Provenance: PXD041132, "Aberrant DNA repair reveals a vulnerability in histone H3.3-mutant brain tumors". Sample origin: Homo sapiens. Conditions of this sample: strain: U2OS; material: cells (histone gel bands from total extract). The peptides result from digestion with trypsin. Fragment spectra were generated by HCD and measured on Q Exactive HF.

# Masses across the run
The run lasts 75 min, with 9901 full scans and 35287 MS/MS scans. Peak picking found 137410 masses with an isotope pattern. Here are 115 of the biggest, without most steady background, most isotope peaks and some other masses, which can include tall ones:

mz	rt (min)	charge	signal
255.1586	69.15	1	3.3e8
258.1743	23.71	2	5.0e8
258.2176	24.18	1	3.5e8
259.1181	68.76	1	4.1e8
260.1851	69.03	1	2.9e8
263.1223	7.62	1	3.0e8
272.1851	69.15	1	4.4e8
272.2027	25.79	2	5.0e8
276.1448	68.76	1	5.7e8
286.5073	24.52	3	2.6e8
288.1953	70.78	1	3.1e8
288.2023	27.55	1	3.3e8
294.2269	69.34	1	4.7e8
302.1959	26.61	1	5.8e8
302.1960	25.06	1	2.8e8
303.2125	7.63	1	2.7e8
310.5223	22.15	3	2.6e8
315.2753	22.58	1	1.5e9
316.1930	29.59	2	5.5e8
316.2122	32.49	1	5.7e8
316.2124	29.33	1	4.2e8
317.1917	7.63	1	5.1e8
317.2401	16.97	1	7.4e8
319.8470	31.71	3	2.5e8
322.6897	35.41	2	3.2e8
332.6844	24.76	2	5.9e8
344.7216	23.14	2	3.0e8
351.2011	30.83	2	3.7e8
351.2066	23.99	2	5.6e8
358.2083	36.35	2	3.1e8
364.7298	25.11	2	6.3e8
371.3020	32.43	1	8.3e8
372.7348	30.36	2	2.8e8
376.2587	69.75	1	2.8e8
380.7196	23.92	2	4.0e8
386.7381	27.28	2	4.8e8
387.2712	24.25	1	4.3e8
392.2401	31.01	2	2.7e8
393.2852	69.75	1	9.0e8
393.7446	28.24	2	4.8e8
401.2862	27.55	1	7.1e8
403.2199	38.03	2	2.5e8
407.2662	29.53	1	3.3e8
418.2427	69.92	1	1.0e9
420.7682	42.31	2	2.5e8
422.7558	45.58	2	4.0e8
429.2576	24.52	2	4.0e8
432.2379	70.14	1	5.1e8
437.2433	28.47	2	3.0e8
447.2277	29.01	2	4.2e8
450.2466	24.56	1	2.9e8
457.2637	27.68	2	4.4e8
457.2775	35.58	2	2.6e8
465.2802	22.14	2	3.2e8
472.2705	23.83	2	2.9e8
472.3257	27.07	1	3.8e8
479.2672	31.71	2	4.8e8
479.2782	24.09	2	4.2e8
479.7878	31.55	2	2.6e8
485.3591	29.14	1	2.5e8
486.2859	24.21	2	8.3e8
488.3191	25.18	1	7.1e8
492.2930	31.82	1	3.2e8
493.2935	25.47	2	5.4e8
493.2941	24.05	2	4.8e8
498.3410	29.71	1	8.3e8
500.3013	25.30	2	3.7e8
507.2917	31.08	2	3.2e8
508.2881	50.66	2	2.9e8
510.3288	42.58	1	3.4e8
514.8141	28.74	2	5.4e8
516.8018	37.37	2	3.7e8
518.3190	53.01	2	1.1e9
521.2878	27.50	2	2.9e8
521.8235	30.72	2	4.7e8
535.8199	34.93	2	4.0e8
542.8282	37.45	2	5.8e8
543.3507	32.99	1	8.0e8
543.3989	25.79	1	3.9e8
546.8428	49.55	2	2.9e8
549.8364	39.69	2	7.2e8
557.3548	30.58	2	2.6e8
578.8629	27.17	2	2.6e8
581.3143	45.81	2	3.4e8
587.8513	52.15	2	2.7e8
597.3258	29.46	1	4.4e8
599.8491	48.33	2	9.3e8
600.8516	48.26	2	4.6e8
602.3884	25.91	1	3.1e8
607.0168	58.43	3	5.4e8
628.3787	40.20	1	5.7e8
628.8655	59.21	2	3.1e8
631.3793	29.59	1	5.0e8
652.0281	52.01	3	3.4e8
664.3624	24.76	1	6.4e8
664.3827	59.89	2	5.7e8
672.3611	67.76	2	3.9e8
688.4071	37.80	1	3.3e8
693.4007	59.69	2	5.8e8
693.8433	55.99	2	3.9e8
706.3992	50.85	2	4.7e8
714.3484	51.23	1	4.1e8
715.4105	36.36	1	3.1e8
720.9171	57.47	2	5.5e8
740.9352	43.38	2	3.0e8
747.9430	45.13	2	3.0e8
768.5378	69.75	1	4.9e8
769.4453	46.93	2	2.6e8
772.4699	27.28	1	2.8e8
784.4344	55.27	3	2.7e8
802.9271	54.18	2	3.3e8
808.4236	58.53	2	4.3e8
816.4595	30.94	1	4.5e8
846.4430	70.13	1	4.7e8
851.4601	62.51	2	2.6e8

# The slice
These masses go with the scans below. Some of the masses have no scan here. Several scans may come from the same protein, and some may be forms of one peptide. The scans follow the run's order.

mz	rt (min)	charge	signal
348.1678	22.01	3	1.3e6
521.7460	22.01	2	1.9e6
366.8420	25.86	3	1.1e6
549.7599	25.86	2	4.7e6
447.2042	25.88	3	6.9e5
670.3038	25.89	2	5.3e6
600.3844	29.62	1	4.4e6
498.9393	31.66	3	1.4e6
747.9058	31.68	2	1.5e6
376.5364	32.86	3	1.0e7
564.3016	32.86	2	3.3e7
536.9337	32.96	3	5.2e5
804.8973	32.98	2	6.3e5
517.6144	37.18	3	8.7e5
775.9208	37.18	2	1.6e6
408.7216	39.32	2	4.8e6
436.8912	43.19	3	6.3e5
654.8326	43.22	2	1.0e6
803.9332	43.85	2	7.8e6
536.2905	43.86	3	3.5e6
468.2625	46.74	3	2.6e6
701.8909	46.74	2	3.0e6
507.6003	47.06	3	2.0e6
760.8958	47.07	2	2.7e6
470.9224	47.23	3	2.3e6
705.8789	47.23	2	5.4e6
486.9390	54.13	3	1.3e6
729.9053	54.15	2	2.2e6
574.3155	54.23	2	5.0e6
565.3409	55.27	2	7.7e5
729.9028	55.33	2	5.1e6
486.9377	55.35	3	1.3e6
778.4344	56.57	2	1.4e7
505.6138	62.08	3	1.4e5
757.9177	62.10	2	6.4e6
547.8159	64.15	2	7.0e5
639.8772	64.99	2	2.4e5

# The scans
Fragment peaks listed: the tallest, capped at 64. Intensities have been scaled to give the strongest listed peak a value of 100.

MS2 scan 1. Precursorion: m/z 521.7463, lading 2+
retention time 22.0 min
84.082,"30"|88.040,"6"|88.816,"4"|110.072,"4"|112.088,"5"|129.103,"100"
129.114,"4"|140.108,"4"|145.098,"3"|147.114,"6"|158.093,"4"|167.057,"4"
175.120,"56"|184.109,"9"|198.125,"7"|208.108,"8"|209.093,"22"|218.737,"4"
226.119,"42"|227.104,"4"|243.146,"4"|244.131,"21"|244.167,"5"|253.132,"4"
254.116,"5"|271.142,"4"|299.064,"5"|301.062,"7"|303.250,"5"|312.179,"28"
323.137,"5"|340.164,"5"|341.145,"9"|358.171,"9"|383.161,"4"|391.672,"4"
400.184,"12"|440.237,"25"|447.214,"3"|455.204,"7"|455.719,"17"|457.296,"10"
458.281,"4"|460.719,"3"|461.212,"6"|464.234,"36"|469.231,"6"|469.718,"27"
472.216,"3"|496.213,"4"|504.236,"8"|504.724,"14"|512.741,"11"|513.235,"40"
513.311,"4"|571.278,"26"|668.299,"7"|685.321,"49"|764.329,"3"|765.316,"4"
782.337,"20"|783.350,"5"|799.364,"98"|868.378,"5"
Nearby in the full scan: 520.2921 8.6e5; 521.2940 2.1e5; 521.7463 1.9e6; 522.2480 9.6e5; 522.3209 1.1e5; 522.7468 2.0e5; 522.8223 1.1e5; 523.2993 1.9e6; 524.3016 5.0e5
Matched peaks: 84.082 immonium K-NH3, 88.040 a1, 110.072 immonium H, 112.088 immonium R-NH3, 129.114 immonium R, 158.093 y1-NH3, 175.120 y1, 226.119 b2-H2O, 227.104 b2-NH3, 243.146 internal KN, 244.131 b2, 312.179 y2, 340.164 b3-H2O, 341.145 b3-NH3, 358.171 b3, 391.672 y6-NH3 2+, 400.184 y6 2+, 440.237 y3, 455.719 y7-NH3 2+, 464.234 y7 2+, 472.216 b4, 512.741 parent-H2O 2+, 513.235 parent-NH3 2+, 571.278 y4, 668.299 y5-NH3, 685.321 y5, 782.337 y6-NH3, 799.364 y6, 868.378 b7
Putative peptide: DKNNMQHR, 0.99
From: Heterogeneous nuclear ribonucleoprotein H3 (HNRNPH3, P31942)

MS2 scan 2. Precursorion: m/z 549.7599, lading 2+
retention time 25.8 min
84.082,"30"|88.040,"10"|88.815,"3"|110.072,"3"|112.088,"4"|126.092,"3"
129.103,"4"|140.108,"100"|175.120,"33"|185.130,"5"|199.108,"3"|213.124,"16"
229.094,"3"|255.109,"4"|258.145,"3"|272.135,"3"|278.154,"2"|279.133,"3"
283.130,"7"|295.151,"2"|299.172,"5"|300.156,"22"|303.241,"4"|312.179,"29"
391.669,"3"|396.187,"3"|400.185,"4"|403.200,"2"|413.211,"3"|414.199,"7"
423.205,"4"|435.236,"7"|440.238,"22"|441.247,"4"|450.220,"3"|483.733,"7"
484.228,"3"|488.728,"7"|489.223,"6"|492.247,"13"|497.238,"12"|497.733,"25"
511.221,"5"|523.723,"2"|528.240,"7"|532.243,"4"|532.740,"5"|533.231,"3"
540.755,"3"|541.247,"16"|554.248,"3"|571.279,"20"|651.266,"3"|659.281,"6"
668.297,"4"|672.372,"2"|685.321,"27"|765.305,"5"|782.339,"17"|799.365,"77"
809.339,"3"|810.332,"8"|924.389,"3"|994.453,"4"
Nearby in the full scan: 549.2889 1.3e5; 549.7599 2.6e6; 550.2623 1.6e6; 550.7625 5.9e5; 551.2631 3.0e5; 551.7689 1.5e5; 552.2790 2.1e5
Compared with scan 1, this peptide measures about 56.03 Da heavier. Recurring here: scan 1's y1, y2, y3, y4, y5, y6 and y6 2+. Shifted by that mass, divided by the ion's charge: scan 1's b2 to 300.156, b3 to 414.199, b4 to 528.240, y7 2+ to 492.247.
Matched peaks: 88.040 a1, 110.072 immonium H, 112.088 immonium R-NH3, 175.120 y1, 229.094 internal NN, 283.130 b2-NH3, 295.151 y2-NH3, 299.172 internal K[+56.0262]N, 300.156 b2, 312.179 y2, 391.669 y6-NH3 2+, 396.187 b3-H2O, 400.185 y6 2+, 414.199 b3, 440.238 y3, 483.733 y7-NH3 2+, 492.247 y7 2+, 511.221 b4-NH3, 528.240 b4, 540.755 parent-H2O 2+, 541.247 parent-NH3 2+, 554.248 y4-NH3, 571.279 y4, 659.281 b5, 668.297 y5-NH3, 685.321 y5, 782.339 y6-NH3, 799.365 y6
Putative peptide: DK[+56.0262]NNMQHR, 0.90
From: Heterogeneous nuclear ribonucleoprotein H3 (HNRNPH3, P31942)

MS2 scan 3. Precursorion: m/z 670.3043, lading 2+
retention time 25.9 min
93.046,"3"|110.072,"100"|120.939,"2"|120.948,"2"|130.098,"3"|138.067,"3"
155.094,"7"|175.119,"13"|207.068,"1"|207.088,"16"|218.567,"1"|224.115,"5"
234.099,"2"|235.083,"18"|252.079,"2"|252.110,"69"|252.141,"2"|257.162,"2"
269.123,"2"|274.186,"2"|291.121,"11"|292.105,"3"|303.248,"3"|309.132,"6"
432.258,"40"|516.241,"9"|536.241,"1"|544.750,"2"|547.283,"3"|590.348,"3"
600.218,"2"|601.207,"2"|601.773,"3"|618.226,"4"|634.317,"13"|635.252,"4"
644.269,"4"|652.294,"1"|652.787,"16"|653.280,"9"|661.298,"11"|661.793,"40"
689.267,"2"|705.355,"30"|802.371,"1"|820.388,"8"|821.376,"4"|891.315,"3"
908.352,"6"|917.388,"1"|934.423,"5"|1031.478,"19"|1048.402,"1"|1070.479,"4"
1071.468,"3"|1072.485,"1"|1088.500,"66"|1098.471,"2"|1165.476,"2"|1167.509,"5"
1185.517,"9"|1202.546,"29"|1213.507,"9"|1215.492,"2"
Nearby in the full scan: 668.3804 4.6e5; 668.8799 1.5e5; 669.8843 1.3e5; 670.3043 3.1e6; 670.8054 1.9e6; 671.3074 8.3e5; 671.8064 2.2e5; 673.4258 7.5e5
Matched peaks: 110.072 immonium H, 175.119 y1, 224.115 a2, 234.099 b2-H2O, 235.083 b2-NH3, 252.110 b2, 257.162 y2-NH3, 269.123 internal NGP, 274.186 y2, 291.121 b3-H2O, 292.105 b3-NH3, 309.132 b3, 432.258 y4, 516.241 y10 2+, 536.241 y11-NH3 2+, 544.750 y11 2+, 547.283 y5, 601.773 y12 2+, 618.226 b6-NH3, 634.317 y6, 635.252 b6, 661.298 parent-H2O 2+, 661.793 parent-NH3 2+, 689.267 b7-NH3, 705.355 y7, 802.371 y8-H2O, 820.388 y8, 891.315 b9-NH3, 908.352 b9, 917.388 y9-NH3, 934.423 y9, 1031.478 y10, 1048.402 b11-H2O, 1070.479 y11-H2O, 1071.468 y11-NH3, 1088.500 y11, 1185.517 y12-NH3, 1202.546 y12
Putative peptide: HNGPNDASDGTVR, 0.99
From: Heterogeneous nuclear ribonucleoprotein H3 (HNRNPH3, P31942)

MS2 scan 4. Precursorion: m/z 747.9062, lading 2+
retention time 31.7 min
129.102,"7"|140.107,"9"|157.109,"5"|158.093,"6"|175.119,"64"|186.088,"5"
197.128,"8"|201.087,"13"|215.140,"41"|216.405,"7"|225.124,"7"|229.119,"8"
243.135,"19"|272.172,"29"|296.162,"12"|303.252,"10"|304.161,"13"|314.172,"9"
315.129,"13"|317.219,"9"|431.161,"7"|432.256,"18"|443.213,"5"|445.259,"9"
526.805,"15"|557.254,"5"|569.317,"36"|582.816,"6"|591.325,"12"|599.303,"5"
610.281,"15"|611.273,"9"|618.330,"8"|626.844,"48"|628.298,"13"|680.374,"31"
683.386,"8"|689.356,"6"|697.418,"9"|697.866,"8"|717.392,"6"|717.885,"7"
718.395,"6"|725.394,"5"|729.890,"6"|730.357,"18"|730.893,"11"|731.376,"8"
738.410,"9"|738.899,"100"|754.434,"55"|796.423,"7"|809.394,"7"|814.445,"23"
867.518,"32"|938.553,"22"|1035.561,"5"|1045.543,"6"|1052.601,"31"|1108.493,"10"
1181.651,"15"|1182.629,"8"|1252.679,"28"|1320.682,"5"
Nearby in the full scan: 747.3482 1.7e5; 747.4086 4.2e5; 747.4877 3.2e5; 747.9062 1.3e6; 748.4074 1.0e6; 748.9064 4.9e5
Matched peaks: 157.109 y1-H2O, 158.093 y1-NH3, 175.119 y1, 186.088 internal NA, 201.087 internal AE, 215.140 a2, 225.124 b2-H2O, 243.135 b2, 296.162 b3-H2O, 304.161 y2, 314.172 b3, 315.129 internal AEN, 432.256 y3, 443.213 b4, 526.805 y9 2+, 557.254 b5, 569.317 y4, 582.816 y10-NH3 2+, 591.325 y10 2+, 610.281 b6-H2O, 611.273 b6-NH3, 618.330 y11-NH3 2+, 626.844 y11 2+, 628.298 b6, 683.386 y12 2+, 697.418 y5, 738.899 parent-H2O 2+, 754.434 y6, 867.518 y7, 938.553 y8, 1035.561 y9-NH3, 1045.543 b10-H2O, 1052.601 y9, 1181.651 y10, 1252.679 y11, 1320.682 b12
Putative peptide: EIAENALGKHKER, 0.99
From: Heterogeneous nuclear ribonucleoprotein H3 (HNRNPH3, P31942)

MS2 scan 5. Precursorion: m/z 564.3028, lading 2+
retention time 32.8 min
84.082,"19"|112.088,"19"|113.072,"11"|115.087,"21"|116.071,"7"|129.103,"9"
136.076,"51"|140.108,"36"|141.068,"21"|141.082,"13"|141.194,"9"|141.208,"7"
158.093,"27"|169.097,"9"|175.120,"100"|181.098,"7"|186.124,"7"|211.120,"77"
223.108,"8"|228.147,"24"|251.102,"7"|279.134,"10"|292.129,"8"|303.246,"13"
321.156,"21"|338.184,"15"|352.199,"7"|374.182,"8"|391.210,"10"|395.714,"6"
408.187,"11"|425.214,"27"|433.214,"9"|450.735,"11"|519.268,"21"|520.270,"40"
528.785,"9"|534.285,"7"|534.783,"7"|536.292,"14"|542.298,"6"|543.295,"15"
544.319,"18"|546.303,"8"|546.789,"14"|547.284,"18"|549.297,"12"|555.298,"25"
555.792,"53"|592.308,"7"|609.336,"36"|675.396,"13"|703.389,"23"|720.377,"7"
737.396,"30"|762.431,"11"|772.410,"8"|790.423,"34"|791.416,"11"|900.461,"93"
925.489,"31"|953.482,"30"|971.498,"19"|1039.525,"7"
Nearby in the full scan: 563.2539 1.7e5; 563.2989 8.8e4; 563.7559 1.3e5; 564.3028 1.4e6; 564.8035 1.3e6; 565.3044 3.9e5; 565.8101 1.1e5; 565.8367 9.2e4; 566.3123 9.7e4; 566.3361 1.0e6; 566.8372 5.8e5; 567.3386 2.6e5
Matched peaks: 112.088 immonium R-NH3, 136.076 immonium Y, 158.093 y1-NH3, 175.120 y1, 211.120 b2-NH3, 223.108 internal SY-CO, 228.147 b2, 251.102 internal SY, 292.129 internal YQ, 321.156 y2-NH3, 338.184 y2, 352.199 b5 2+, 374.182 b3-NH3, 391.210 b3, 395.714 b6 2+, 408.187 y3-NH3, 425.214 y3, 450.735 y6 2+, 519.268 b4, 520.270 y7-NH3 2+, 528.785 y7 2+, 555.298 parent-H2O 2+, 555.792 parent-NH3 2+, 592.308 y4-NH3, 609.336 y4, 675.396 a5, 703.389 b5, 737.396 y5, 762.431 a6, 772.410 b6-H2O, 790.423 b6, 900.461 y6, 925.489 a7, 953.482 b7, 1039.525 y7-NH3
Putative peptide: ARYQK[+56.0262]SYR, 0.90
From: Small ribosomal subunit protein uS9 (RPS16, P62249)

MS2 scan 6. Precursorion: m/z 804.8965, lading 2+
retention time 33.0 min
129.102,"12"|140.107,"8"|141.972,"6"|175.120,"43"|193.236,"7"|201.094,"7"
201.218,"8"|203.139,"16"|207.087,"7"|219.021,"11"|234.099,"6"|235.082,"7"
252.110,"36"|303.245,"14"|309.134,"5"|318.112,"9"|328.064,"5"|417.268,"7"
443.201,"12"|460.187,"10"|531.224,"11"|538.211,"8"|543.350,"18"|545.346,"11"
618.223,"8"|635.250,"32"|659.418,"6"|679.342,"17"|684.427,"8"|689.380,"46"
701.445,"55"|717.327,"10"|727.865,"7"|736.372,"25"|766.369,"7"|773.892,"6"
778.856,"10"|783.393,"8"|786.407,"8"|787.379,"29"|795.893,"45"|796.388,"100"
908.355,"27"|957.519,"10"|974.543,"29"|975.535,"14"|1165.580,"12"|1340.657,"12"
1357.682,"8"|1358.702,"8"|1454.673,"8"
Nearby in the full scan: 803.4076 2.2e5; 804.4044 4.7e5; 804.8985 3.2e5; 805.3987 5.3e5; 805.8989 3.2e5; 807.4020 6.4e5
Against scan 3, the neutral mass is about 269.18 Da heavier. The peaks in common include that scan's b2, b3, b6, b9 and y1. Shifted by that mass, divided by the ion's charge: scan 3's y4 to 701.445 (y6 here), y7 to 974.543 (y9 here), y11 to 1357.682 (y13 here), y11 2+ to 679.342 (y13 2+ here), y12 2+ to 736.372 (y14 2+ here).
Matched peaks: 175.120 y1, 234.099 b2-H2O, 235.082 b2-NH3, 252.110 b2, 309.134 b3, 618.223 b6-NH3, 635.250 b6, 679.342 y13 2+, 684.427 y6-NH3, 701.445 y6, 727.865 y14-NH3 2+, 736.372 y14 2+, 795.893 parent-H2O 2+, 796.388 parent-NH3 2+, 908.355 b9, 957.519 y9-NH3, 974.543 y9, 1340.657 y13-NH3, 1357.682 y13
Putative peptide: HNGPNDASDGTVRLR, 0.90
From: Heterogeneous nuclear ribonucleoprotein H3 (HNRNPH3, P31942)

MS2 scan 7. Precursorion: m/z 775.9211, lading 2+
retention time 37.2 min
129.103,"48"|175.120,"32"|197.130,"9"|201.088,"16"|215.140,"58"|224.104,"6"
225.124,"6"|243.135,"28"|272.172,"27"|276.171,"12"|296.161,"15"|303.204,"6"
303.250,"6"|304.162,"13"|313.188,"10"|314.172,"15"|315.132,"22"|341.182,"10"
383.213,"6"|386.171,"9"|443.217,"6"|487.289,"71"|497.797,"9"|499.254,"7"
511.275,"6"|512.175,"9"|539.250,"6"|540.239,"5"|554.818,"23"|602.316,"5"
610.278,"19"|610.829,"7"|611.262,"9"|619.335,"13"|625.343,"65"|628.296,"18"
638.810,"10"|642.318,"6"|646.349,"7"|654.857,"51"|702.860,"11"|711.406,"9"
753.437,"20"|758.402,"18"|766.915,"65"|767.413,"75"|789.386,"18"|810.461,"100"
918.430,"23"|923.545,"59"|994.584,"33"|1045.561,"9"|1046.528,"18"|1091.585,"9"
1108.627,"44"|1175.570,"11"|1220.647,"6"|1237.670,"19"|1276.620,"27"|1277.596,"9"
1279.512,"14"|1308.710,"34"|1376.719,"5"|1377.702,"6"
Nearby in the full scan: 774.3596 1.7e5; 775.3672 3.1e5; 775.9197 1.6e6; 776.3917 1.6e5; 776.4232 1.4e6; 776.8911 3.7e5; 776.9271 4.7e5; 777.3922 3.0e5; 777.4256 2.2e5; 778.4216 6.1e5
Against scan 4, this peptide measures about 56.03 Da heavier. Recurring here: that scan's b2, b3, b4, b6, y1 and y2. Shifted by that mass: scan 4's b12 to 1376.719, y4 to 625.343, y5 to 753.437, y6 to 810.461, y7 to 923.545.
Matched peaks: 175.120 y1, 201.088 internal AE, 215.140 a2, 225.124 b2-H2O, 243.135 b2, 296.161 b3-H2O, 304.162 y2, 314.172 b3, 315.132 internal AEN, 386.171 internal AENA, 443.217 b4, 497.797 y8 2+, 539.250 b5-H2O, 554.818 y9 2+, 610.829 y10-NH3 2+, 619.335 y10 2+, 625.343 y4, 628.296 b6, 646.349 y11-NH3 2+, 654.857 y11 2+, 711.406 y12 2+, 753.437 y5, 766.915 parent-H2O 2+, 767.413 parent-NH3 2+, 810.461 y6, 923.545 y7, 994.584 y8, 1046.528 b10-NH3, 1108.627 y9, 1220.647 y10-NH3, 1237.670 y10, 1308.710 y11, 1376.719 b12
Putative peptide: EIAENALGKHK[+56.0262]ER, 0.85
From: Heterogeneous nuclear ribonucleoprotein H3 (HNRNPH3, P31942)

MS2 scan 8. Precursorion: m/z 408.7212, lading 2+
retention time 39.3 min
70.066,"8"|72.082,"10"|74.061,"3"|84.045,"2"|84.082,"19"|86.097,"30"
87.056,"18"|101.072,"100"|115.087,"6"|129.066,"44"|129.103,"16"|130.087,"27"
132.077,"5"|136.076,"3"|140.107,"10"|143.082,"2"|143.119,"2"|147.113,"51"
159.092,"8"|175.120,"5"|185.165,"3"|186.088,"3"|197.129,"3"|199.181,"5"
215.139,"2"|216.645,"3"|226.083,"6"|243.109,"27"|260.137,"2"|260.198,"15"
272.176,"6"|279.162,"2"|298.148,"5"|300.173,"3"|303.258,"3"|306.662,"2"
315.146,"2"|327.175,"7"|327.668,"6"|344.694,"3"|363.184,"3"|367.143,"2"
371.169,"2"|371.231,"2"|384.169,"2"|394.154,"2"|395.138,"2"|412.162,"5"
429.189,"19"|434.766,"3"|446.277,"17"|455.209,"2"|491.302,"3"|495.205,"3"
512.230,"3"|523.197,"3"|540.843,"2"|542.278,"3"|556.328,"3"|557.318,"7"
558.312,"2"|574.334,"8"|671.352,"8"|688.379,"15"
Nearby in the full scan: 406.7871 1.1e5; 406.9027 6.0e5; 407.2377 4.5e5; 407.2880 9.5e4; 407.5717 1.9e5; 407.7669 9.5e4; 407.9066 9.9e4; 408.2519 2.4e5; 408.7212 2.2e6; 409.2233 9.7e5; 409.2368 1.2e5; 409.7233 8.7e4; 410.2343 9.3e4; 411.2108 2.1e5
Matched peaks: 84.045 immonium Q-NH3, 84.082 immonium K-NH3, 86.097 immonium L/I, 87.056 immonium N, 101.072 a2, 129.066 b2, 129.103 y1-H2O, 130.087 y1-NH3, 147.113 y1, 159.092 immonium W, 186.088 internal AN, 226.083 b3-NH3, 243.109 b3, 260.198 y2, 272.176 internal WI-CO, 279.162 y4-NH3 2+, 300.173 internal WI, 315.146 internal QW, 344.694 y5 2+, 371.169 b4, 429.189 internal NQW, 446.277 y3, 556.328 y4-H2O, 574.334 y4, 671.352 y5-NH3, 688.379 y5
Putative peptide: GANQWIK, 0.80
From: Pyruvate dehydrogenase E1 component subunit alpha, somatic form, mitochondrial (PDHA1, P08559), if the peptide is right

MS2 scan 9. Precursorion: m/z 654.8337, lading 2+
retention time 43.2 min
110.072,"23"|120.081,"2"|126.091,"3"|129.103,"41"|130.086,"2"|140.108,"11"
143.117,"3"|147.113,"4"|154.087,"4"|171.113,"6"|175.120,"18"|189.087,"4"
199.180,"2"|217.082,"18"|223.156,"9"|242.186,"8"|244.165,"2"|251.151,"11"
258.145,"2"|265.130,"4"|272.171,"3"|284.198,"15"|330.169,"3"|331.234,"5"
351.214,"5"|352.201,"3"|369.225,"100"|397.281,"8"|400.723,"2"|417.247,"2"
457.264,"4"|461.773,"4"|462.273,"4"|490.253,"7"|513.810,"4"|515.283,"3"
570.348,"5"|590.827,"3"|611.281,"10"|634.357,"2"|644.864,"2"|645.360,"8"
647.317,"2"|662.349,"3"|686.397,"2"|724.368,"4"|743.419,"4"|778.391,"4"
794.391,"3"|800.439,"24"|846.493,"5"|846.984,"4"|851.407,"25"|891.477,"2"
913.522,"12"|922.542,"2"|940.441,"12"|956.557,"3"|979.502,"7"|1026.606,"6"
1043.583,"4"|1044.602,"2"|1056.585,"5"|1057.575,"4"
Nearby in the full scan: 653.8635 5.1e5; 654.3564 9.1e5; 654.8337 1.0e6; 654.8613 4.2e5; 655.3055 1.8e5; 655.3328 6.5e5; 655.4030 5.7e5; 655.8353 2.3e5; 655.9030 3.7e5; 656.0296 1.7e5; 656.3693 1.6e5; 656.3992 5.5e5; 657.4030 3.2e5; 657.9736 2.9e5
Matched peaks: 120.081 immonium F, 175.120 y1, 189.087 a2, 217.082 b2, 242.186 internal IK, 258.145 b5 2+, 272.171 y2, 330.169 b3, 351.214 y3-H2O, 352.201 y3-NH3, 369.225 y3, 490.253 y8 2+, 515.283 b5, 634.357 a6, 647.317 y5, 662.349 b6, 794.391 y6, 851.407 y7, 940.441 b8, 979.502 y8
Putative peptide: SEIKGFYDPPR, 0.99
From: Heterogeneous nuclear ribonucleoprotein H3 (HNRNPH3, P31942)

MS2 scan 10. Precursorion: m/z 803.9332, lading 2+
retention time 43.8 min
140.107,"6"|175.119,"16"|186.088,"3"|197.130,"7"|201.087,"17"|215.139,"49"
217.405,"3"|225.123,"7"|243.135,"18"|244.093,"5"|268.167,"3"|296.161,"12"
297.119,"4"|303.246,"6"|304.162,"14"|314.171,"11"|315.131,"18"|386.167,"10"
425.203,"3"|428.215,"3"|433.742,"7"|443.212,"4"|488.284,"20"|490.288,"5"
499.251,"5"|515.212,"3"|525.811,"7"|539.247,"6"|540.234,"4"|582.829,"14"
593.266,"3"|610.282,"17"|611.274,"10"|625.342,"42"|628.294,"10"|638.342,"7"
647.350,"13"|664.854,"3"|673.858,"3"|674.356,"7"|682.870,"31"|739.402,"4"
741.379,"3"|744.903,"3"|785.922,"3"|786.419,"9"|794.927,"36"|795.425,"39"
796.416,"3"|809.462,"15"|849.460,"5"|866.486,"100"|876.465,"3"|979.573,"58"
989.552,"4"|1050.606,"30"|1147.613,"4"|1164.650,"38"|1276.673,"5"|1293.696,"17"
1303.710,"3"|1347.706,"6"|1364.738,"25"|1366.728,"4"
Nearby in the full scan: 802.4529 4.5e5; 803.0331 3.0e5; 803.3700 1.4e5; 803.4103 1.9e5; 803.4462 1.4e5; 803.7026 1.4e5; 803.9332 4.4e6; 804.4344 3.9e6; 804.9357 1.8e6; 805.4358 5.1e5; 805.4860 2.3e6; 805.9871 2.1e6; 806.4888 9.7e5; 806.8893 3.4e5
Compared with scan 7, this peptide measures about 56.02 Da heavier. The peaks in common include that scan's b2, b3, b4, b6, y1, y2 and y4. Shifted by that mass, divided by the ion's charge: scan 7's y5 to 809.462, y6 to 866.486, y7 to 979.573, y8 to 1050.606, y8 2+ to 525.811.
Matched peaks: 175.119 y1, 186.088 internal NA, 201.087 internal AE, 215.139 a2, 225.123 b2-H2O, 243.135 b2, 244.093 internal EN, 296.161 b3-H2O, 297.119 internal AEN-H2O, 304.162 y2, 314.171 b3, 315.131 internal AEN, 386.167 internal AENA, 425.203 b4-H2O, 428.215 internal IAEN, 433.742 y6 2+, 443.212 b4, 488.284 y3, 490.288 y7 2+, 525.811 y8 2+, 539.247 b5-H2O, 540.234 b5-NH3, 582.829 y9 2+, 610.282 b6-H2O, 611.274 b6-NH3, 625.342 y4, 628.294 b6, 638.342 y10-H2O 2+, 647.350 y10 2+, 673.858 y11-H2O 2+, 674.356 y11-NH3 2+, 682.870 y11 2+, 739.402 y12 2+, 741.379 b7, 794.927 parent-H2O 2+, 795.425 parent-NH3 2+, 809.462 y5, 849.460 y6-NH3, 866.486 y6, 979.573 y7, 1050.606 y8, 1147.613 y9-NH3, 1164.650 y9, 1276.673 y10-NH3, 1293.696 y10, 1303.710 b11, 1347.706 y11-NH3, 1364.738 y11
Putative peptide: EIAENALGK[+56.0262]HK[+56.0262]ER, 0.90
From: Heterogeneous nuclear ribonucleoprotein H3 (HNRNPH3, P31942)

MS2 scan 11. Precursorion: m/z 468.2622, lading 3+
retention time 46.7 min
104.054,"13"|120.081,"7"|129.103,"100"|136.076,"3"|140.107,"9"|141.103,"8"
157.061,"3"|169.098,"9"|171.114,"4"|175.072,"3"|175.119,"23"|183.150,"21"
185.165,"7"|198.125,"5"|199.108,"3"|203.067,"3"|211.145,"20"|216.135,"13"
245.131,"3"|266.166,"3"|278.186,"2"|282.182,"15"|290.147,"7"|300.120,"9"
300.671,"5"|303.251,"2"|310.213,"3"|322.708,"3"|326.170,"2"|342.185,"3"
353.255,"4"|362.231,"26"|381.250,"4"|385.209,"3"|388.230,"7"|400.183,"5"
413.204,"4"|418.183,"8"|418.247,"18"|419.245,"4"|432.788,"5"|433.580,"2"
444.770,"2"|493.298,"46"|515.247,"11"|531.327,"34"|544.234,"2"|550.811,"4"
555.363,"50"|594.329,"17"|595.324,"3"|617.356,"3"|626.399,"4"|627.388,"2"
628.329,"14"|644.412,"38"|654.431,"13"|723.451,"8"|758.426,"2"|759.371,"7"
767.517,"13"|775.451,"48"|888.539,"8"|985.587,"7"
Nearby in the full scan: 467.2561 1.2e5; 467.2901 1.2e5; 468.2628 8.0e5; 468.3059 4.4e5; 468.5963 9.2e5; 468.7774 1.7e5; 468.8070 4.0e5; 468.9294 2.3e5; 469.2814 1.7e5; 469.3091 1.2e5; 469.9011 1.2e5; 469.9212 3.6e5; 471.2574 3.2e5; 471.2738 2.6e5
Matched peaks: 104.054 immonium M, 175.072 internal SD-CO, 175.119 y1, 183.150 internal PI-CO, 198.125 b2-H2O, 199.108 b2-NH3, 203.067 internal SD, 211.145 internal PI, 216.135 b2, 245.131 internal IM, 266.166 y4 2+, 290.147 y2, 300.120 internal SDP, 322.708 y5 2+, 326.170 internal DPI, 342.185 internal PIM, 388.230 y6 2+, 400.183 b4-H2O, 413.204 internal SDPI, 418.247 y3, 444.770 y7 2+, 493.298 y8 2+, 515.247 b5, 531.327 y4, 550.811 y9 2+, 594.329 y10 2+, 626.399 y5-H2O, 627.388 y5-NH3, 628.329 b6, 644.412 y5, 758.426 y6-NH3, 759.371 b7, 775.451 y6, 888.539 y7, 985.587 y8
Putative peptide: SKSDPIMLLKDR, 0.98
From: Pyruvate dehydrogenase E1 component subunit alpha, somatic form, mitochondrial (PDHA1, P08559)

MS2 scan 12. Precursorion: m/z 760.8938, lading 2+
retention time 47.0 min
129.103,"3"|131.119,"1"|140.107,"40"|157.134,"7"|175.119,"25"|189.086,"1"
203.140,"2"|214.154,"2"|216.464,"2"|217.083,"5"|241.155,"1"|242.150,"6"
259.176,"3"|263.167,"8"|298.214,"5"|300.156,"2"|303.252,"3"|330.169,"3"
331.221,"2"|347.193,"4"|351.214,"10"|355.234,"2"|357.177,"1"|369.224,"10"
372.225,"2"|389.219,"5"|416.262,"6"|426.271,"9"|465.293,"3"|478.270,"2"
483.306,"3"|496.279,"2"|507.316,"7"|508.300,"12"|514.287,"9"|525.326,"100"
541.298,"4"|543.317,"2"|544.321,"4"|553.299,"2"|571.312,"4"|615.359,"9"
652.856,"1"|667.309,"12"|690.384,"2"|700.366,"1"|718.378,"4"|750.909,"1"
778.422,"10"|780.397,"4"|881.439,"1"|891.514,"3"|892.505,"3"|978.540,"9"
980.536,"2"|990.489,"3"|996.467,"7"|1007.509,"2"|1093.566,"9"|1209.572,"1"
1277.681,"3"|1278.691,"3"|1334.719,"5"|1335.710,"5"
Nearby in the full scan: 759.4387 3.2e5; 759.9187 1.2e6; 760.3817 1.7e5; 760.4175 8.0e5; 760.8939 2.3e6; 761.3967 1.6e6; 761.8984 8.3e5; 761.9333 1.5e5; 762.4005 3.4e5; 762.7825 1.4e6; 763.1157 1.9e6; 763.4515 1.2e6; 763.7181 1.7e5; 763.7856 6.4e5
Against scan 9, the neutral mass is about 212.12 Da heavier. Recurring here: that scan's b2, b3 and y1.
Matched peaks: 175.119 y1, 189.086 a2, 214.154 internal K[+56.0262]G-CO, 217.083 b2, 242.150 internal K[+56.0262]G, 298.214 internal IK[+56.0262], 330.169 b3, 331.221 y2, 351.214 internal PPR, 355.234 internal IK[+56.0262]G, 389.219 internal K[+56.0262]GF, 496.279 b4-H2O, 507.316 y4-H2O, 508.300 y4-NH3, 514.287 b4, 525.326 y4, 543.317 a5, 553.299 b5-H2O, 571.312 b5, 652.856 y10 2+, 690.384 a6, 700.366 b6-H2O, 718.378 b6, 881.439 b7, 990.489 y8-NH3, 996.467 b8, 1007.509 y8
Putative peptide: SEIK[+56.0262]GFYDPPRR, 0.90
From: Heterogeneous nuclear ribonucleoprotein H3 (HNRNPH3, P31942)

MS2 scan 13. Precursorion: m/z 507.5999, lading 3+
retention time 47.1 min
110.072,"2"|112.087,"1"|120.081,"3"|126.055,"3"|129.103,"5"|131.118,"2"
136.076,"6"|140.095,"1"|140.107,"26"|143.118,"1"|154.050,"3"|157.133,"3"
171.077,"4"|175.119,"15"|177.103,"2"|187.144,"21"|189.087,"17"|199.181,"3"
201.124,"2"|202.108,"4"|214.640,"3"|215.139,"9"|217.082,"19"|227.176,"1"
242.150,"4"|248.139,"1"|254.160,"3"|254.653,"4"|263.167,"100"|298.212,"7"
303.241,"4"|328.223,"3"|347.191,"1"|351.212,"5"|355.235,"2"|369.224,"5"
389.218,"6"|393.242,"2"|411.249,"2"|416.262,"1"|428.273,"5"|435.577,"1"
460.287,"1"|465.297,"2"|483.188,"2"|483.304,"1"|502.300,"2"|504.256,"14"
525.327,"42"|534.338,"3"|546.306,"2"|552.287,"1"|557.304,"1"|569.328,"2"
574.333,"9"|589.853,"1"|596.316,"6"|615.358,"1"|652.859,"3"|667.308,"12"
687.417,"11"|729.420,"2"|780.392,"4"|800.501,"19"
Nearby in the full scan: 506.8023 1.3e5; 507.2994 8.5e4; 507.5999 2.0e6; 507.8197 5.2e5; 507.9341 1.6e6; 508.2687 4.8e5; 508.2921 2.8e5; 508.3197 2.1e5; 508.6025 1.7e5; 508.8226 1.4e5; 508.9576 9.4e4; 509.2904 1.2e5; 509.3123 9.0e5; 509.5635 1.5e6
The same neutral mass as scan 12, in a different charge state and at about the same time. The peaks in common include scan 12's b2, y1, y4 and y10 2+.
Matched peaks: 112.087 immonium R-NH3, 120.081 immonium F, 136.076 immonium Y, 175.119 y1, 189.087 a2, 214.640 y3 2+, 217.082 b2, 242.150 internal K[+56.0262]G, 254.160 internal PR, 254.653 y4-NH3 2+, 263.167 y4 2+, 298.212 internal IK[+56.0262], 351.212 internal PPR, 355.235 internal IK[+56.0262]G, 389.218 internal K[+56.0262]GF, 411.249 y3-NH3, 428.273 y3, 435.577 y10 3+, 483.188 internal GFYD, 502.300 internal IK[+56.0262]GF, 504.256 y8 2+, 525.327 y4, 596.316 y9 2+, 652.859 y10 2+
Putative peptide: SEIK[+56.0262]GFYDPPRR, 0.90
From: Heterogeneous nuclear ribonucleoprotein H3 (HNRNPH3, P31942)

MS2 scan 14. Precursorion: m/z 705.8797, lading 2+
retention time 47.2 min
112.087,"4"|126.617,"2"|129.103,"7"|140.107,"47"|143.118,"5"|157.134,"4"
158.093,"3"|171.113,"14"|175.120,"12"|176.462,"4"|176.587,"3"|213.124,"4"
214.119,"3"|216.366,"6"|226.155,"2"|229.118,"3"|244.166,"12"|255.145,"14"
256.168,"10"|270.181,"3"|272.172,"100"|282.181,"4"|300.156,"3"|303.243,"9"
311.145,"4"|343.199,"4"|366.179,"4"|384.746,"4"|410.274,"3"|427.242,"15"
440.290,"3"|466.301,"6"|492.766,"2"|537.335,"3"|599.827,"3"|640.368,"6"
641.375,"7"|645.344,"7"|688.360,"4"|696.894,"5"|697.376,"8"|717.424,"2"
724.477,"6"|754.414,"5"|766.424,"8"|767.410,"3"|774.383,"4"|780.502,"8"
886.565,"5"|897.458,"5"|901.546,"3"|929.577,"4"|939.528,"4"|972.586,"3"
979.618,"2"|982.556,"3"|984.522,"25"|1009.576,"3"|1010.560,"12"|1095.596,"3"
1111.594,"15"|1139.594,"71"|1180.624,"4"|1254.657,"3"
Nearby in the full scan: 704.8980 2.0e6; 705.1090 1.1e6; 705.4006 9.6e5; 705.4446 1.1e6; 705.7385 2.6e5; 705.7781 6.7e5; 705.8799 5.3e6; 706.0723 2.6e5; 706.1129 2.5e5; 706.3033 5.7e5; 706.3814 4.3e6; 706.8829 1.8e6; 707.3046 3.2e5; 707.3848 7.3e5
Matched peaks: 112.087 immonium R-NH3, 158.093 y1-NH3, 175.120 y1, 214.119 b2, 255.145 y2-NH3, 272.172 y2, 427.242 b4, 492.766 y8 2+, 645.344 y5, 697.376 parent-NH3 2+, 766.424 b7, 774.383 y6, 897.458 b8, 982.556 a9, 984.522 y8, 1010.560 b9, 1111.594 a10, 1139.594 b10, 1180.624 y10-NH3
Putative peptide: VNGRPLEMIEPR, 0.99
From: Small ribosomal subunit protein uS9 (RPS16, P62249)

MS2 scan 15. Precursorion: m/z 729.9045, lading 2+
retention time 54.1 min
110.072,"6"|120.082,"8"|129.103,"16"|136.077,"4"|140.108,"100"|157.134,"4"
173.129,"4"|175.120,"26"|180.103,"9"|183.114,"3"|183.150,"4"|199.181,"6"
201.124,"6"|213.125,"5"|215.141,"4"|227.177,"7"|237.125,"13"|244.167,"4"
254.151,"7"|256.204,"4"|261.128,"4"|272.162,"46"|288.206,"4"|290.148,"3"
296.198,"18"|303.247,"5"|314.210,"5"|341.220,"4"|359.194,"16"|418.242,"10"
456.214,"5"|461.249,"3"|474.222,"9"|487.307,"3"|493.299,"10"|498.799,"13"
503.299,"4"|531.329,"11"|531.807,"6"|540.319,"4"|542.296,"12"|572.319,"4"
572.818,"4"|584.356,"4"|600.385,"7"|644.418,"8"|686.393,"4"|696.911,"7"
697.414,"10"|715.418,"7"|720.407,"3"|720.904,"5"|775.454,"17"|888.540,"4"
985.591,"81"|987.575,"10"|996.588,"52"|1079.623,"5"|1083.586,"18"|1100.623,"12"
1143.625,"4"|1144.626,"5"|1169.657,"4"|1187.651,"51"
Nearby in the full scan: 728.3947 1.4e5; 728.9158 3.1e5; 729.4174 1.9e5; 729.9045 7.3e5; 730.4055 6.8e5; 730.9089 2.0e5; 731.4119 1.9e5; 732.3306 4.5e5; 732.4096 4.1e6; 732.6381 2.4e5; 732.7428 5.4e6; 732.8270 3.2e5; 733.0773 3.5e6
Compared with scan 11, the neutral mass is about 56.03 Da heavier. Shared peaks include scan 11's y2, y3, y4, y5, y6, y7, y8 and y8 2+. Shifted by that mass: that scan's b2 to 272.162.
Matched peaks: 175.120 y1, 199.181 internal LL-CO, 227.177 internal LL, 244.167 a2, 254.151 b2-H2O, 272.162 b2, 290.148 y2, 359.194 b3, 418.242 y3, 456.214 b4-H2O, 474.222 b4, 493.299 y8 2+, 531.329 y4, 542.296 y9-NH3 2+, 644.418 y5, 686.393 y11 2+, 720.904 parent-H2O 2+, 775.454 y6, 888.540 y7, 985.591 y8, 1083.586 y9-NH3, 1100.623 y9, 1169.657 b10, 1187.651 y10
Putative peptide: SK[+56.0262]SDPIMLLKDR, 0.90
From: Pyruvate dehydrogenase E1 component subunit alpha, somatic form, mitochondrial (PDHA1, P08559)

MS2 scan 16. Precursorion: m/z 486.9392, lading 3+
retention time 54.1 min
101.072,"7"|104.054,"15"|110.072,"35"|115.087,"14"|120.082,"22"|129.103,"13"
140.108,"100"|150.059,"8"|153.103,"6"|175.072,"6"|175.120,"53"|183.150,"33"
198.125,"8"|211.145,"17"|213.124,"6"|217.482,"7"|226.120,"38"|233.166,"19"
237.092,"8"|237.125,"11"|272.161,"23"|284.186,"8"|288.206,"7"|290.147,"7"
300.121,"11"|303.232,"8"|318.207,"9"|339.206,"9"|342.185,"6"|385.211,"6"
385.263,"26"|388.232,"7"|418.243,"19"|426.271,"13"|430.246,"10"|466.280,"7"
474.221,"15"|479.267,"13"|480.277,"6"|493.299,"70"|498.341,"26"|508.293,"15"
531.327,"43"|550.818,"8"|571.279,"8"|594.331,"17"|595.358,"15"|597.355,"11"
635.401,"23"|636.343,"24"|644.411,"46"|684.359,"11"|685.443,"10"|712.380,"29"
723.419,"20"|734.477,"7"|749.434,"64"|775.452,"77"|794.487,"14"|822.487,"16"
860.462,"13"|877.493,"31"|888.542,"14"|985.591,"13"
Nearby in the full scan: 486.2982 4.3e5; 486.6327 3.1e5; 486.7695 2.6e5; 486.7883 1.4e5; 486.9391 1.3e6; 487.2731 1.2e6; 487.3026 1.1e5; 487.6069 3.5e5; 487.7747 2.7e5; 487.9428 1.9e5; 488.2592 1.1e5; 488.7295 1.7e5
The same neutral mass as scan 15, in a different charge state and at about the same time. The peaks in common include scan 15's y2, y3, y4, y5, y6, y7, y8 and y8 2+.
Matched peaks: 104.054 immonium M, 175.120 y1, 272.161 b2, 290.147 y2, 300.121 internal SDP, 342.185 internal PIM, 388.232 y6 2+, 418.243 y3, 474.221 b4, 493.299 y8 2+, 531.327 y4, 550.818 y9 2+, 571.279 b5, 594.331 y10 2+, 644.411 y5, 684.359 b6, 775.452 y6, 888.542 y7, 985.591 y8
Putative peptide: SK[+56.0262]SDPIMLLKDR, 0.85
From: Pyruvate dehydrogenase E1 component subunit alpha, somatic form, mitochondrial (PDHA1, P08559)

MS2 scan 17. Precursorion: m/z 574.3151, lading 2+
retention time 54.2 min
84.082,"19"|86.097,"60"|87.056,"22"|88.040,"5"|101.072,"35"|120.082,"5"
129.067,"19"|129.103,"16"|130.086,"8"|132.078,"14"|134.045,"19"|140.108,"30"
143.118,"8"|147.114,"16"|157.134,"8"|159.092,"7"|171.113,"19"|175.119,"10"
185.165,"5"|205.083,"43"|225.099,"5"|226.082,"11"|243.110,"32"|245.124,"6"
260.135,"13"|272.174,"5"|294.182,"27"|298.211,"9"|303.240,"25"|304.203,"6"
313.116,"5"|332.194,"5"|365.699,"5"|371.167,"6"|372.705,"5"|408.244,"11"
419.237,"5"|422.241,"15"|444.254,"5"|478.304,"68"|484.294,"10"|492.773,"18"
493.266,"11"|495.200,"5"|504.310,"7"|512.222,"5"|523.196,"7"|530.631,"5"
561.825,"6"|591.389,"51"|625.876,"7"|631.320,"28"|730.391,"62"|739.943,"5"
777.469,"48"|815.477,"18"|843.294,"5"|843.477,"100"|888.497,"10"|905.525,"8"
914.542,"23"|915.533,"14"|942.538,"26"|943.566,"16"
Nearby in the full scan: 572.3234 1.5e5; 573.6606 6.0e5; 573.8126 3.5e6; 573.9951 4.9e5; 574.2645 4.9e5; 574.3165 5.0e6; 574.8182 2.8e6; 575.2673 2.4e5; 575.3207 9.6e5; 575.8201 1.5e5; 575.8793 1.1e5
Matched peaks: 84.082 immonium K-NH3, 86.097 immonium L/I, 87.056 immonium N, 101.072 a2, 120.082 immonium F, 129.067 b2, 129.103 y1-H2O, 130.086 y1-NH3, 147.114 y1, 159.092 immonium W, 225.099 b3-H2O, 226.082 b3-NH3, 243.110 b3, 294.182 y2, 371.167 b4, 478.304 y3, 484.294 internal WIK[+56.0262], 591.389 y4, 777.469 y5, 888.497 y6-NH3, 905.525 y6
Putative peptide: GANQWIK[+56.0262]FK, 0.90
From: Pyruvate dehydrogenase E1 component subunit alpha, somatic form, mitochondrial (PDHA1, P08559)

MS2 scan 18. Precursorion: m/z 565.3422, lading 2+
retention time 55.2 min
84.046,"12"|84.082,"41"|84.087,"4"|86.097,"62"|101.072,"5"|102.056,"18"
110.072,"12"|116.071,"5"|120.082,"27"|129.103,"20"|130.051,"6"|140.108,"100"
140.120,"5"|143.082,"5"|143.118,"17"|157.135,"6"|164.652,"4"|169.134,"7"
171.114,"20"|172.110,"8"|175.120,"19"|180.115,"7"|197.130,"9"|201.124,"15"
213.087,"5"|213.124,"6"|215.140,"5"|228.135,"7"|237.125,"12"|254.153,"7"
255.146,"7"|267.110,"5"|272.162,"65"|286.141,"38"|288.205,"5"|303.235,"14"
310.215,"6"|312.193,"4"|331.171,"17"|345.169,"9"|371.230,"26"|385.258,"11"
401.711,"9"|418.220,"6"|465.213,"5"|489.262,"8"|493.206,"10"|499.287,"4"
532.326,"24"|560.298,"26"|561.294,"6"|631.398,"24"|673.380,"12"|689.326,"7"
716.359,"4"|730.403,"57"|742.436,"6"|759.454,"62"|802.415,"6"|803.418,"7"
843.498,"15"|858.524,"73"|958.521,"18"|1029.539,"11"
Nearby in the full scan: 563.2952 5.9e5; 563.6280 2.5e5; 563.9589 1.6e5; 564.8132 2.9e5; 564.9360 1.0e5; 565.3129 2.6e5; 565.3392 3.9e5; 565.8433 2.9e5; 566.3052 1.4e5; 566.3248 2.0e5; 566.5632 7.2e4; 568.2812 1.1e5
Matched peaks: 84.046 immonium Q-NH3, 86.097 immonium L/I, 101.072 immonium Q, 120.082 immonium F, 175.120 y1, 254.153 b2-H2O, 255.146 y2-NH3, 272.162 b2, 371.230 b3, 385.258 y3, 499.287 b4, 532.326 y4, 631.398 y5, 759.454 y6
Putative peptide: SK[+56.0262]VQVFLPR, 0.90
From: Serpin B8 (SERPINB8, P50452)

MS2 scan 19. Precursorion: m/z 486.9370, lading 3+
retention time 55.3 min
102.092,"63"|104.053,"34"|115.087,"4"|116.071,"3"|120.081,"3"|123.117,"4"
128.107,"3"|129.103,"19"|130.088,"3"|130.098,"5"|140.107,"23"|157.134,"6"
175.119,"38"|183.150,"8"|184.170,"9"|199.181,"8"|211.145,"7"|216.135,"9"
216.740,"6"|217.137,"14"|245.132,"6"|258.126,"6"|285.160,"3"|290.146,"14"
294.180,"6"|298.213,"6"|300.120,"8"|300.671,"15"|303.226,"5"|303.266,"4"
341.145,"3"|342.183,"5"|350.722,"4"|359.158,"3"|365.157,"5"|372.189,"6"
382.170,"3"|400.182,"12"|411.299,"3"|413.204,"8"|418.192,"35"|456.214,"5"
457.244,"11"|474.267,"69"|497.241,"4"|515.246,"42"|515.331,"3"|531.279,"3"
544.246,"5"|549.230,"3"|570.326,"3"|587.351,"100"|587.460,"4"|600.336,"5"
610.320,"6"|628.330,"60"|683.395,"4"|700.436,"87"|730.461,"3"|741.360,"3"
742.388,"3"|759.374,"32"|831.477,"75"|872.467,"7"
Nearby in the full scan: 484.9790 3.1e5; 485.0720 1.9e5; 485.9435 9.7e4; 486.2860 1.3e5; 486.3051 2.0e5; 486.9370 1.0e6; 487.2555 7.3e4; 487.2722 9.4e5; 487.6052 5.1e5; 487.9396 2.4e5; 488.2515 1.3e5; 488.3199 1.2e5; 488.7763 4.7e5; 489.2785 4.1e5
Against scan 11, the neutral mass is about 56.02 Da heavier. Shared peaks include scan 11's b2, b5, b6, b7, y1 and y2. Shifted by that mass, divided by the ion's charge: scan 11's y3 to 474.267, y4 to 587.351, y4 2+ to 294.180, y5 to 700.436, y5 2+ to 350.722.
Matched peaks: 104.053 immonium M, 175.119 y1, 183.150 internal PI-CO, 211.145 internal PI, 216.135 b2, 217.137 internal IM-CO, 245.132 internal IM, 258.126 b5 2+, 285.160 b3-H2O, 290.146 y2, 294.180 y4 2+, 298.213 internal LK[+56.0262], 300.120 internal SDP, 342.183 internal PIM, 350.722 y5 2+, 400.182 b4-H2O, 411.299 internal LLK[+56.0262], 413.204 internal SDPI, 418.192 b4, 457.244 y3-NH3, 474.267 y3, 497.241 b5-H2O, 515.246 b5, 570.326 y4-NH3, 587.351 y4, 600.336 a6, 610.320 b6-H2O, 628.330 b6, 700.436 y5, 741.360 b7-H2O, 759.374 b7, 831.477 y6
Putative peptide: SKSDPIMLLK[+56.0262]DR, 0.90
From: Pyruvate dehydrogenase E1 component subunit alpha, somatic form, mitochondrial (PDHA1, P08559)

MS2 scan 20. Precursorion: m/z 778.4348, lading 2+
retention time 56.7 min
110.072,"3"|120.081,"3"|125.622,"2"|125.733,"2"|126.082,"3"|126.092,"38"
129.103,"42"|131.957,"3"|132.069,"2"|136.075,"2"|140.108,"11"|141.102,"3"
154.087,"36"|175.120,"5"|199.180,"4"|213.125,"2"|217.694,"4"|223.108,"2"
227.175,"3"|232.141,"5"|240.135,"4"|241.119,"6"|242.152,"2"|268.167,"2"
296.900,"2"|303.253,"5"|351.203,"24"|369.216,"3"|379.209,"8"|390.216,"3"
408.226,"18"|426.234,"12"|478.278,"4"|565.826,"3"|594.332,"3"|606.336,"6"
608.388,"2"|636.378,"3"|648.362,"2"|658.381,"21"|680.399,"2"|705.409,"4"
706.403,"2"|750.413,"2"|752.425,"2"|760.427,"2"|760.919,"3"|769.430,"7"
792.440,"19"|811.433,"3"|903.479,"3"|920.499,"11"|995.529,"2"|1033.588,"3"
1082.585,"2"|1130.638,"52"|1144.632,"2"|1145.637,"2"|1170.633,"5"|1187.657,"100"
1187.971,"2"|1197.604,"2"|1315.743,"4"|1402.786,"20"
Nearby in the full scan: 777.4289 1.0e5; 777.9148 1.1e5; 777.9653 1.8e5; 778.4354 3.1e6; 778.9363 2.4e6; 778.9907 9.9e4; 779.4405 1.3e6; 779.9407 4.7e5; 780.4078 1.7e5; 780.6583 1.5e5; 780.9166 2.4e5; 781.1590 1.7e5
Matched peaks: nothing assigned
Putative peptide: unassigned

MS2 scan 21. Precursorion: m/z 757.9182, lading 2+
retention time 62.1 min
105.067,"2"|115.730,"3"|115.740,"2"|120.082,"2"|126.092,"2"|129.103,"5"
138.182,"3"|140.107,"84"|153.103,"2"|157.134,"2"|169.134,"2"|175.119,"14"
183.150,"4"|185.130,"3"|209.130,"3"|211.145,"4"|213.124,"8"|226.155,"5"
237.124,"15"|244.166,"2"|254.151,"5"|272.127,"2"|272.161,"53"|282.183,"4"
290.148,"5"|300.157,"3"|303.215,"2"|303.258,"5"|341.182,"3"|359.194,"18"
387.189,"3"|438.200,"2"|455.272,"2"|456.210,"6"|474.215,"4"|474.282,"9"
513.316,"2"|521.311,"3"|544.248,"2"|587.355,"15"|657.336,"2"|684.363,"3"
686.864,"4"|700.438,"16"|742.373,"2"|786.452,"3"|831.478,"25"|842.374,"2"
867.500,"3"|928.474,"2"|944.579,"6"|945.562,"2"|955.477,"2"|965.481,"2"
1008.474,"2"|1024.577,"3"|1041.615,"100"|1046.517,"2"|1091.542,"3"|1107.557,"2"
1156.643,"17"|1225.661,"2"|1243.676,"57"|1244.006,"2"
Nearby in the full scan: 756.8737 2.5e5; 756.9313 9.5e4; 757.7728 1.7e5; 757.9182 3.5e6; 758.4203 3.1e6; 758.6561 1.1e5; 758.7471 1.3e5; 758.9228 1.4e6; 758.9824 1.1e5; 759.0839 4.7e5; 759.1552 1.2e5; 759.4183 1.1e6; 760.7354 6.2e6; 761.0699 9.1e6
Compared with scan 16, the neutral mass is about 56.03 Da heavier. Recurring here: that scan's b2, b6, y1 and y2. Moved by the same mass, divided by the ion's charge: scan 16's y4 to 587.355, y5 to 700.438, y6 to 831.478, y8 to 1041.615, y8 2+ to 521.311.
Matched peaks: 175.119 y1, 183.150 internal PI-CO, 211.145 internal PI, 244.166 a2, 254.151 b2-H2O, 272.161 b2, 290.148 y2, 300.157 internal K[+56.0262]D, 341.182 b3-H2O, 359.194 b3, 387.189 internal K[+56.0262]SD, 455.272 internal PIML, 456.210 b4-H2O, 521.311 y8 2+, 587.355 y4, 684.363 b6, 700.438 y5, 831.478 y6, 1041.615 y8, 1156.643 y9, 1225.661 y10-H2O, 1243.676 y10
Putative peptide: SK[+56.0262]SDPIMLLK[+56.0262]DR, 0.90
From: Pyruvate dehydrogenase E1 component subunit alpha, somatic form, mitochondrial (PDHA1, P08559)

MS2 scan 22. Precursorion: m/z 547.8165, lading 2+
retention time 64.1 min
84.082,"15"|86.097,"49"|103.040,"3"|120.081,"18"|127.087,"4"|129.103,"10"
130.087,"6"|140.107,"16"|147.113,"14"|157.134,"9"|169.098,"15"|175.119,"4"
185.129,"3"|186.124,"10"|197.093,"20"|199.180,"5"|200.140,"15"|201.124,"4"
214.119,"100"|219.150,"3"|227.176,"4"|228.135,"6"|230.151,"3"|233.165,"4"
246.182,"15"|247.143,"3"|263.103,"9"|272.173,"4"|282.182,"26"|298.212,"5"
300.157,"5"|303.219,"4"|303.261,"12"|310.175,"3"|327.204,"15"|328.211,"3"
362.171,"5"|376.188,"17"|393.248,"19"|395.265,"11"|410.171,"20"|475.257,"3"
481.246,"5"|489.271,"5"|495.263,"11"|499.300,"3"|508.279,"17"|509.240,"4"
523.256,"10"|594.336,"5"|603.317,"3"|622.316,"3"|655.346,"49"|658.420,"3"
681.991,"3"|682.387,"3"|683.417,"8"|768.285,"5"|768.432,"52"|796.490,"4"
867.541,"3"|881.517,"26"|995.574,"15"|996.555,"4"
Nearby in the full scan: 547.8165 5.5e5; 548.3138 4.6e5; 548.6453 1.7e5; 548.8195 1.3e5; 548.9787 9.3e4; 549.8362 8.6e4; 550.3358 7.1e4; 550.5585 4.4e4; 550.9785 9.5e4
Matched peaks: 84.082 immonium K-NH3, 86.097 immonium L/I, 120.081 immonium F, 129.103 y1-H2O, 130.087 y1-NH3, 147.113 y1, 186.124 a2, 197.093 b2-NH3, 199.180 internal IL-CO, 200.140 internal NI-CO, 214.119 b2, 219.150 internal FV-CO, 227.176 internal IL, 228.135 internal NI, 246.182 y2, 247.143 internal FV, 263.103 internal FD, 310.175 b3-NH3, 327.204 b3, 362.171 internal DFV, 376.188 internal LFD, 393.248 y3, 410.171 internal FDF, 489.271 internal ILFD, 508.279 y4, 509.240 internal FDFV, 523.256 internal LFDF, 655.346 y5, 768.432 y6, 881.517 y7
Putative peptide: VNILFDFVK, 0.99
From: Eukaryotic translation initiation factor 5 (EIF5, P55010)

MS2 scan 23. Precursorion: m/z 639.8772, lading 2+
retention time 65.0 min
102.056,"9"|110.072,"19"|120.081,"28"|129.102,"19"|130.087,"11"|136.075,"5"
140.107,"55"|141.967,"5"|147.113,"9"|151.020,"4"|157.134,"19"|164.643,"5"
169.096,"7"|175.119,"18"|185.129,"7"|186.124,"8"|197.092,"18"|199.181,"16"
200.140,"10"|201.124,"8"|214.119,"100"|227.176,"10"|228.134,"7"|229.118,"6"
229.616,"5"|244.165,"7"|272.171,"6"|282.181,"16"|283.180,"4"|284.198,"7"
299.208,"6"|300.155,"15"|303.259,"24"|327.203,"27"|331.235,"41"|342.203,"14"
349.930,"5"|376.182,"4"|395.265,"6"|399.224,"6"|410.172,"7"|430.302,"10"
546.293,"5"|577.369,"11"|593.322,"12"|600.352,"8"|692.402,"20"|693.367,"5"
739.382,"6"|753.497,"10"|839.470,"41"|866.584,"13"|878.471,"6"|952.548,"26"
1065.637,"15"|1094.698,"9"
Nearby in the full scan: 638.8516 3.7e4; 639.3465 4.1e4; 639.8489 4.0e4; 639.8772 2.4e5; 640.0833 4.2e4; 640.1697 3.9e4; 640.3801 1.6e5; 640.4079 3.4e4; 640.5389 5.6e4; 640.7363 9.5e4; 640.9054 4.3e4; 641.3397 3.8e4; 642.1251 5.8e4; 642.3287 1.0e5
Compared with scan 22, the neutral mass is about 184.12 Da heavier. Shared peaks include that scan's b2, b3 and y1. Moved by the same mass: that scan's y2 to 430.302 (y3 here), y3 to 577.369 (y4 here), y4 to 692.402 (y5 here), y5 to 839.470 (y6 here), y6 to 952.548 (y7 here).
Matched peaks: 120.081 immonium F, 129.102 y1-H2O, 130.087 y1-NH3, 147.113 y1, 186.124 a2, 197.092 b2-NH3, 199.181 internal IL-CO, 200.140 internal NI-CO, 214.119 b2, 227.176 internal IL, 228.134 internal NI, 284.198 internal VK[+56.0262], 299.208 a3, 327.203 b3, 331.235 y2, 410.172 internal FDF, 430.302 y3, 546.293 internal DFVK[+56.0262], 577.369 y4, 692.402 y5, 839.470 y6, 952.548 y7, 1065.637 y8
Putative peptide: VNILFDFVK[+56.0262]K, 0.90
From: Eukaryotic translation initiation factor 5 (EIF5, P55010)

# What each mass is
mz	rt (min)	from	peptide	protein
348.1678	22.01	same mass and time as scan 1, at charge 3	DKNNMQHR	HNRNPH3
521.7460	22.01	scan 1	DKNNMQHR	HNRNPH3
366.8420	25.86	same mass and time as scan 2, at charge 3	DK[+56.0262]NNMQHR	HNRNPH3
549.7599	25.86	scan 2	DK[+56.0262]NNMQHR	HNRNPH3
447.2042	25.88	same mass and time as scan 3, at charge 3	HNGPNDASDGTVR	HNRNPH3
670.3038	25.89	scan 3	HNGPNDASDGTVR	HNRNPH3
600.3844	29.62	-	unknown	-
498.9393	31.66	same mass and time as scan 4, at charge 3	EIAENALGKHKER	HNRNPH3
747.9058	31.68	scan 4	EIAENALGKHKER	HNRNPH3
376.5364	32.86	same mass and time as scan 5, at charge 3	ARYQK[+56.0262]SYR	RPS16
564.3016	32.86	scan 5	ARYQK[+56.0262]SYR	RPS16
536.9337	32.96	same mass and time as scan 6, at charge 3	HNGPNDASDGTVRLR	HNRNPH3
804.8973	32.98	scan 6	HNGPNDASDGTVRLR	HNRNPH3
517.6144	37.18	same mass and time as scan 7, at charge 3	EIAENALGKHK[+56.0262]ER	HNRNPH3
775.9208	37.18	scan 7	EIAENALGKHK[+56.0262]ER	HNRNPH3
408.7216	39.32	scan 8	GANQWIK (uncertain)	PDHA1, if the peptide is right
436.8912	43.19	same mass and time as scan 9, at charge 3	SEIKGFYDPPR	HNRNPH3
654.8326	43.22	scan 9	SEIKGFYDPPR	HNRNPH3
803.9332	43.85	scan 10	EIAENALGK[+56.0262]HK[+56.0262]ER	HNRNPH3
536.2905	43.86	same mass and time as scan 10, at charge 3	EIAENALGK[+56.0262]HK[+56.0262]ER	HNRNPH3
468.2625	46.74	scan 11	SKSDPIMLLKDR	PDHA1
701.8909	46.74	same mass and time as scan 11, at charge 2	SKSDPIMLLKDR	PDHA1
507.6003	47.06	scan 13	SEIK[+56.0262]GFYDPPRR	HNRNPH3
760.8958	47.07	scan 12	SEIK[+56.0262]GFYDPPRR	HNRNPH3
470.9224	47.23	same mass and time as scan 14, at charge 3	VNGRPLEMIEPR	RPS16
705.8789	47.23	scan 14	VNGRPLEMIEPR	RPS16
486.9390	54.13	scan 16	SK[+56.0262]SDPIMLLKDR	PDHA1
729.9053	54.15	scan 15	SK[+56.0262]SDPIMLLKDR	PDHA1
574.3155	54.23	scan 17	GANQWIK[+56.0262]FK	PDHA1
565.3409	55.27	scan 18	SK[+56.0262]VQVFLPR	SERPINB8
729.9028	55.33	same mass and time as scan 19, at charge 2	SKSDPIMLLK[+56.0262]DR	PDHA1
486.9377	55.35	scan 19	SKSDPIMLLK[+56.0262]DR	PDHA1
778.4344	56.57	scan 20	unknown	-
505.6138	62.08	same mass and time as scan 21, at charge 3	SK[+56.0262]SDPIMLLK[+56.0262]DR	PDHA1
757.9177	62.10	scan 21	SK[+56.0262]SDPIMLLK[+56.0262]DR	PDHA1
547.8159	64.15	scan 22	VNILFDFVK	EIF5
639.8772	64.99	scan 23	VNILFDFVK[+56.0262]K	EIF5

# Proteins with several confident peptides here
- Scans 1, 2, 3, 4, 6, 7, 9, 10, 12 and 13: 6 peptides of Heterogeneous nuclear ribonucleoprotein H3 (HNRNPH3, P31942). These scans cover residues 7-21, 68-80, 94-105 and 254-261 of its 346 residues.
- Scans 5 and 14: 2 peptides of Small ribosomal subunit protein uS9 (RPS16, P62249). These scans cover residues 34-45 and 139-146 of its 146 residues.
- Scans 11, 15, 16, 17, 19 and 21: 2 peptides of Pyruvate dehydrogenase E1 component subunit alpha, somatic form, mitochondrial (PDHA1, P08559). These scans cover residues 312-323 and 379-387 of its 390 residues. Scan 8 may belong here too.
- Scans 22 and 23: 2 peptides of Eukaryotic translation initiation factor 5 (EIF5, P55010). These scans cover residues 240-249 of its 431 residues.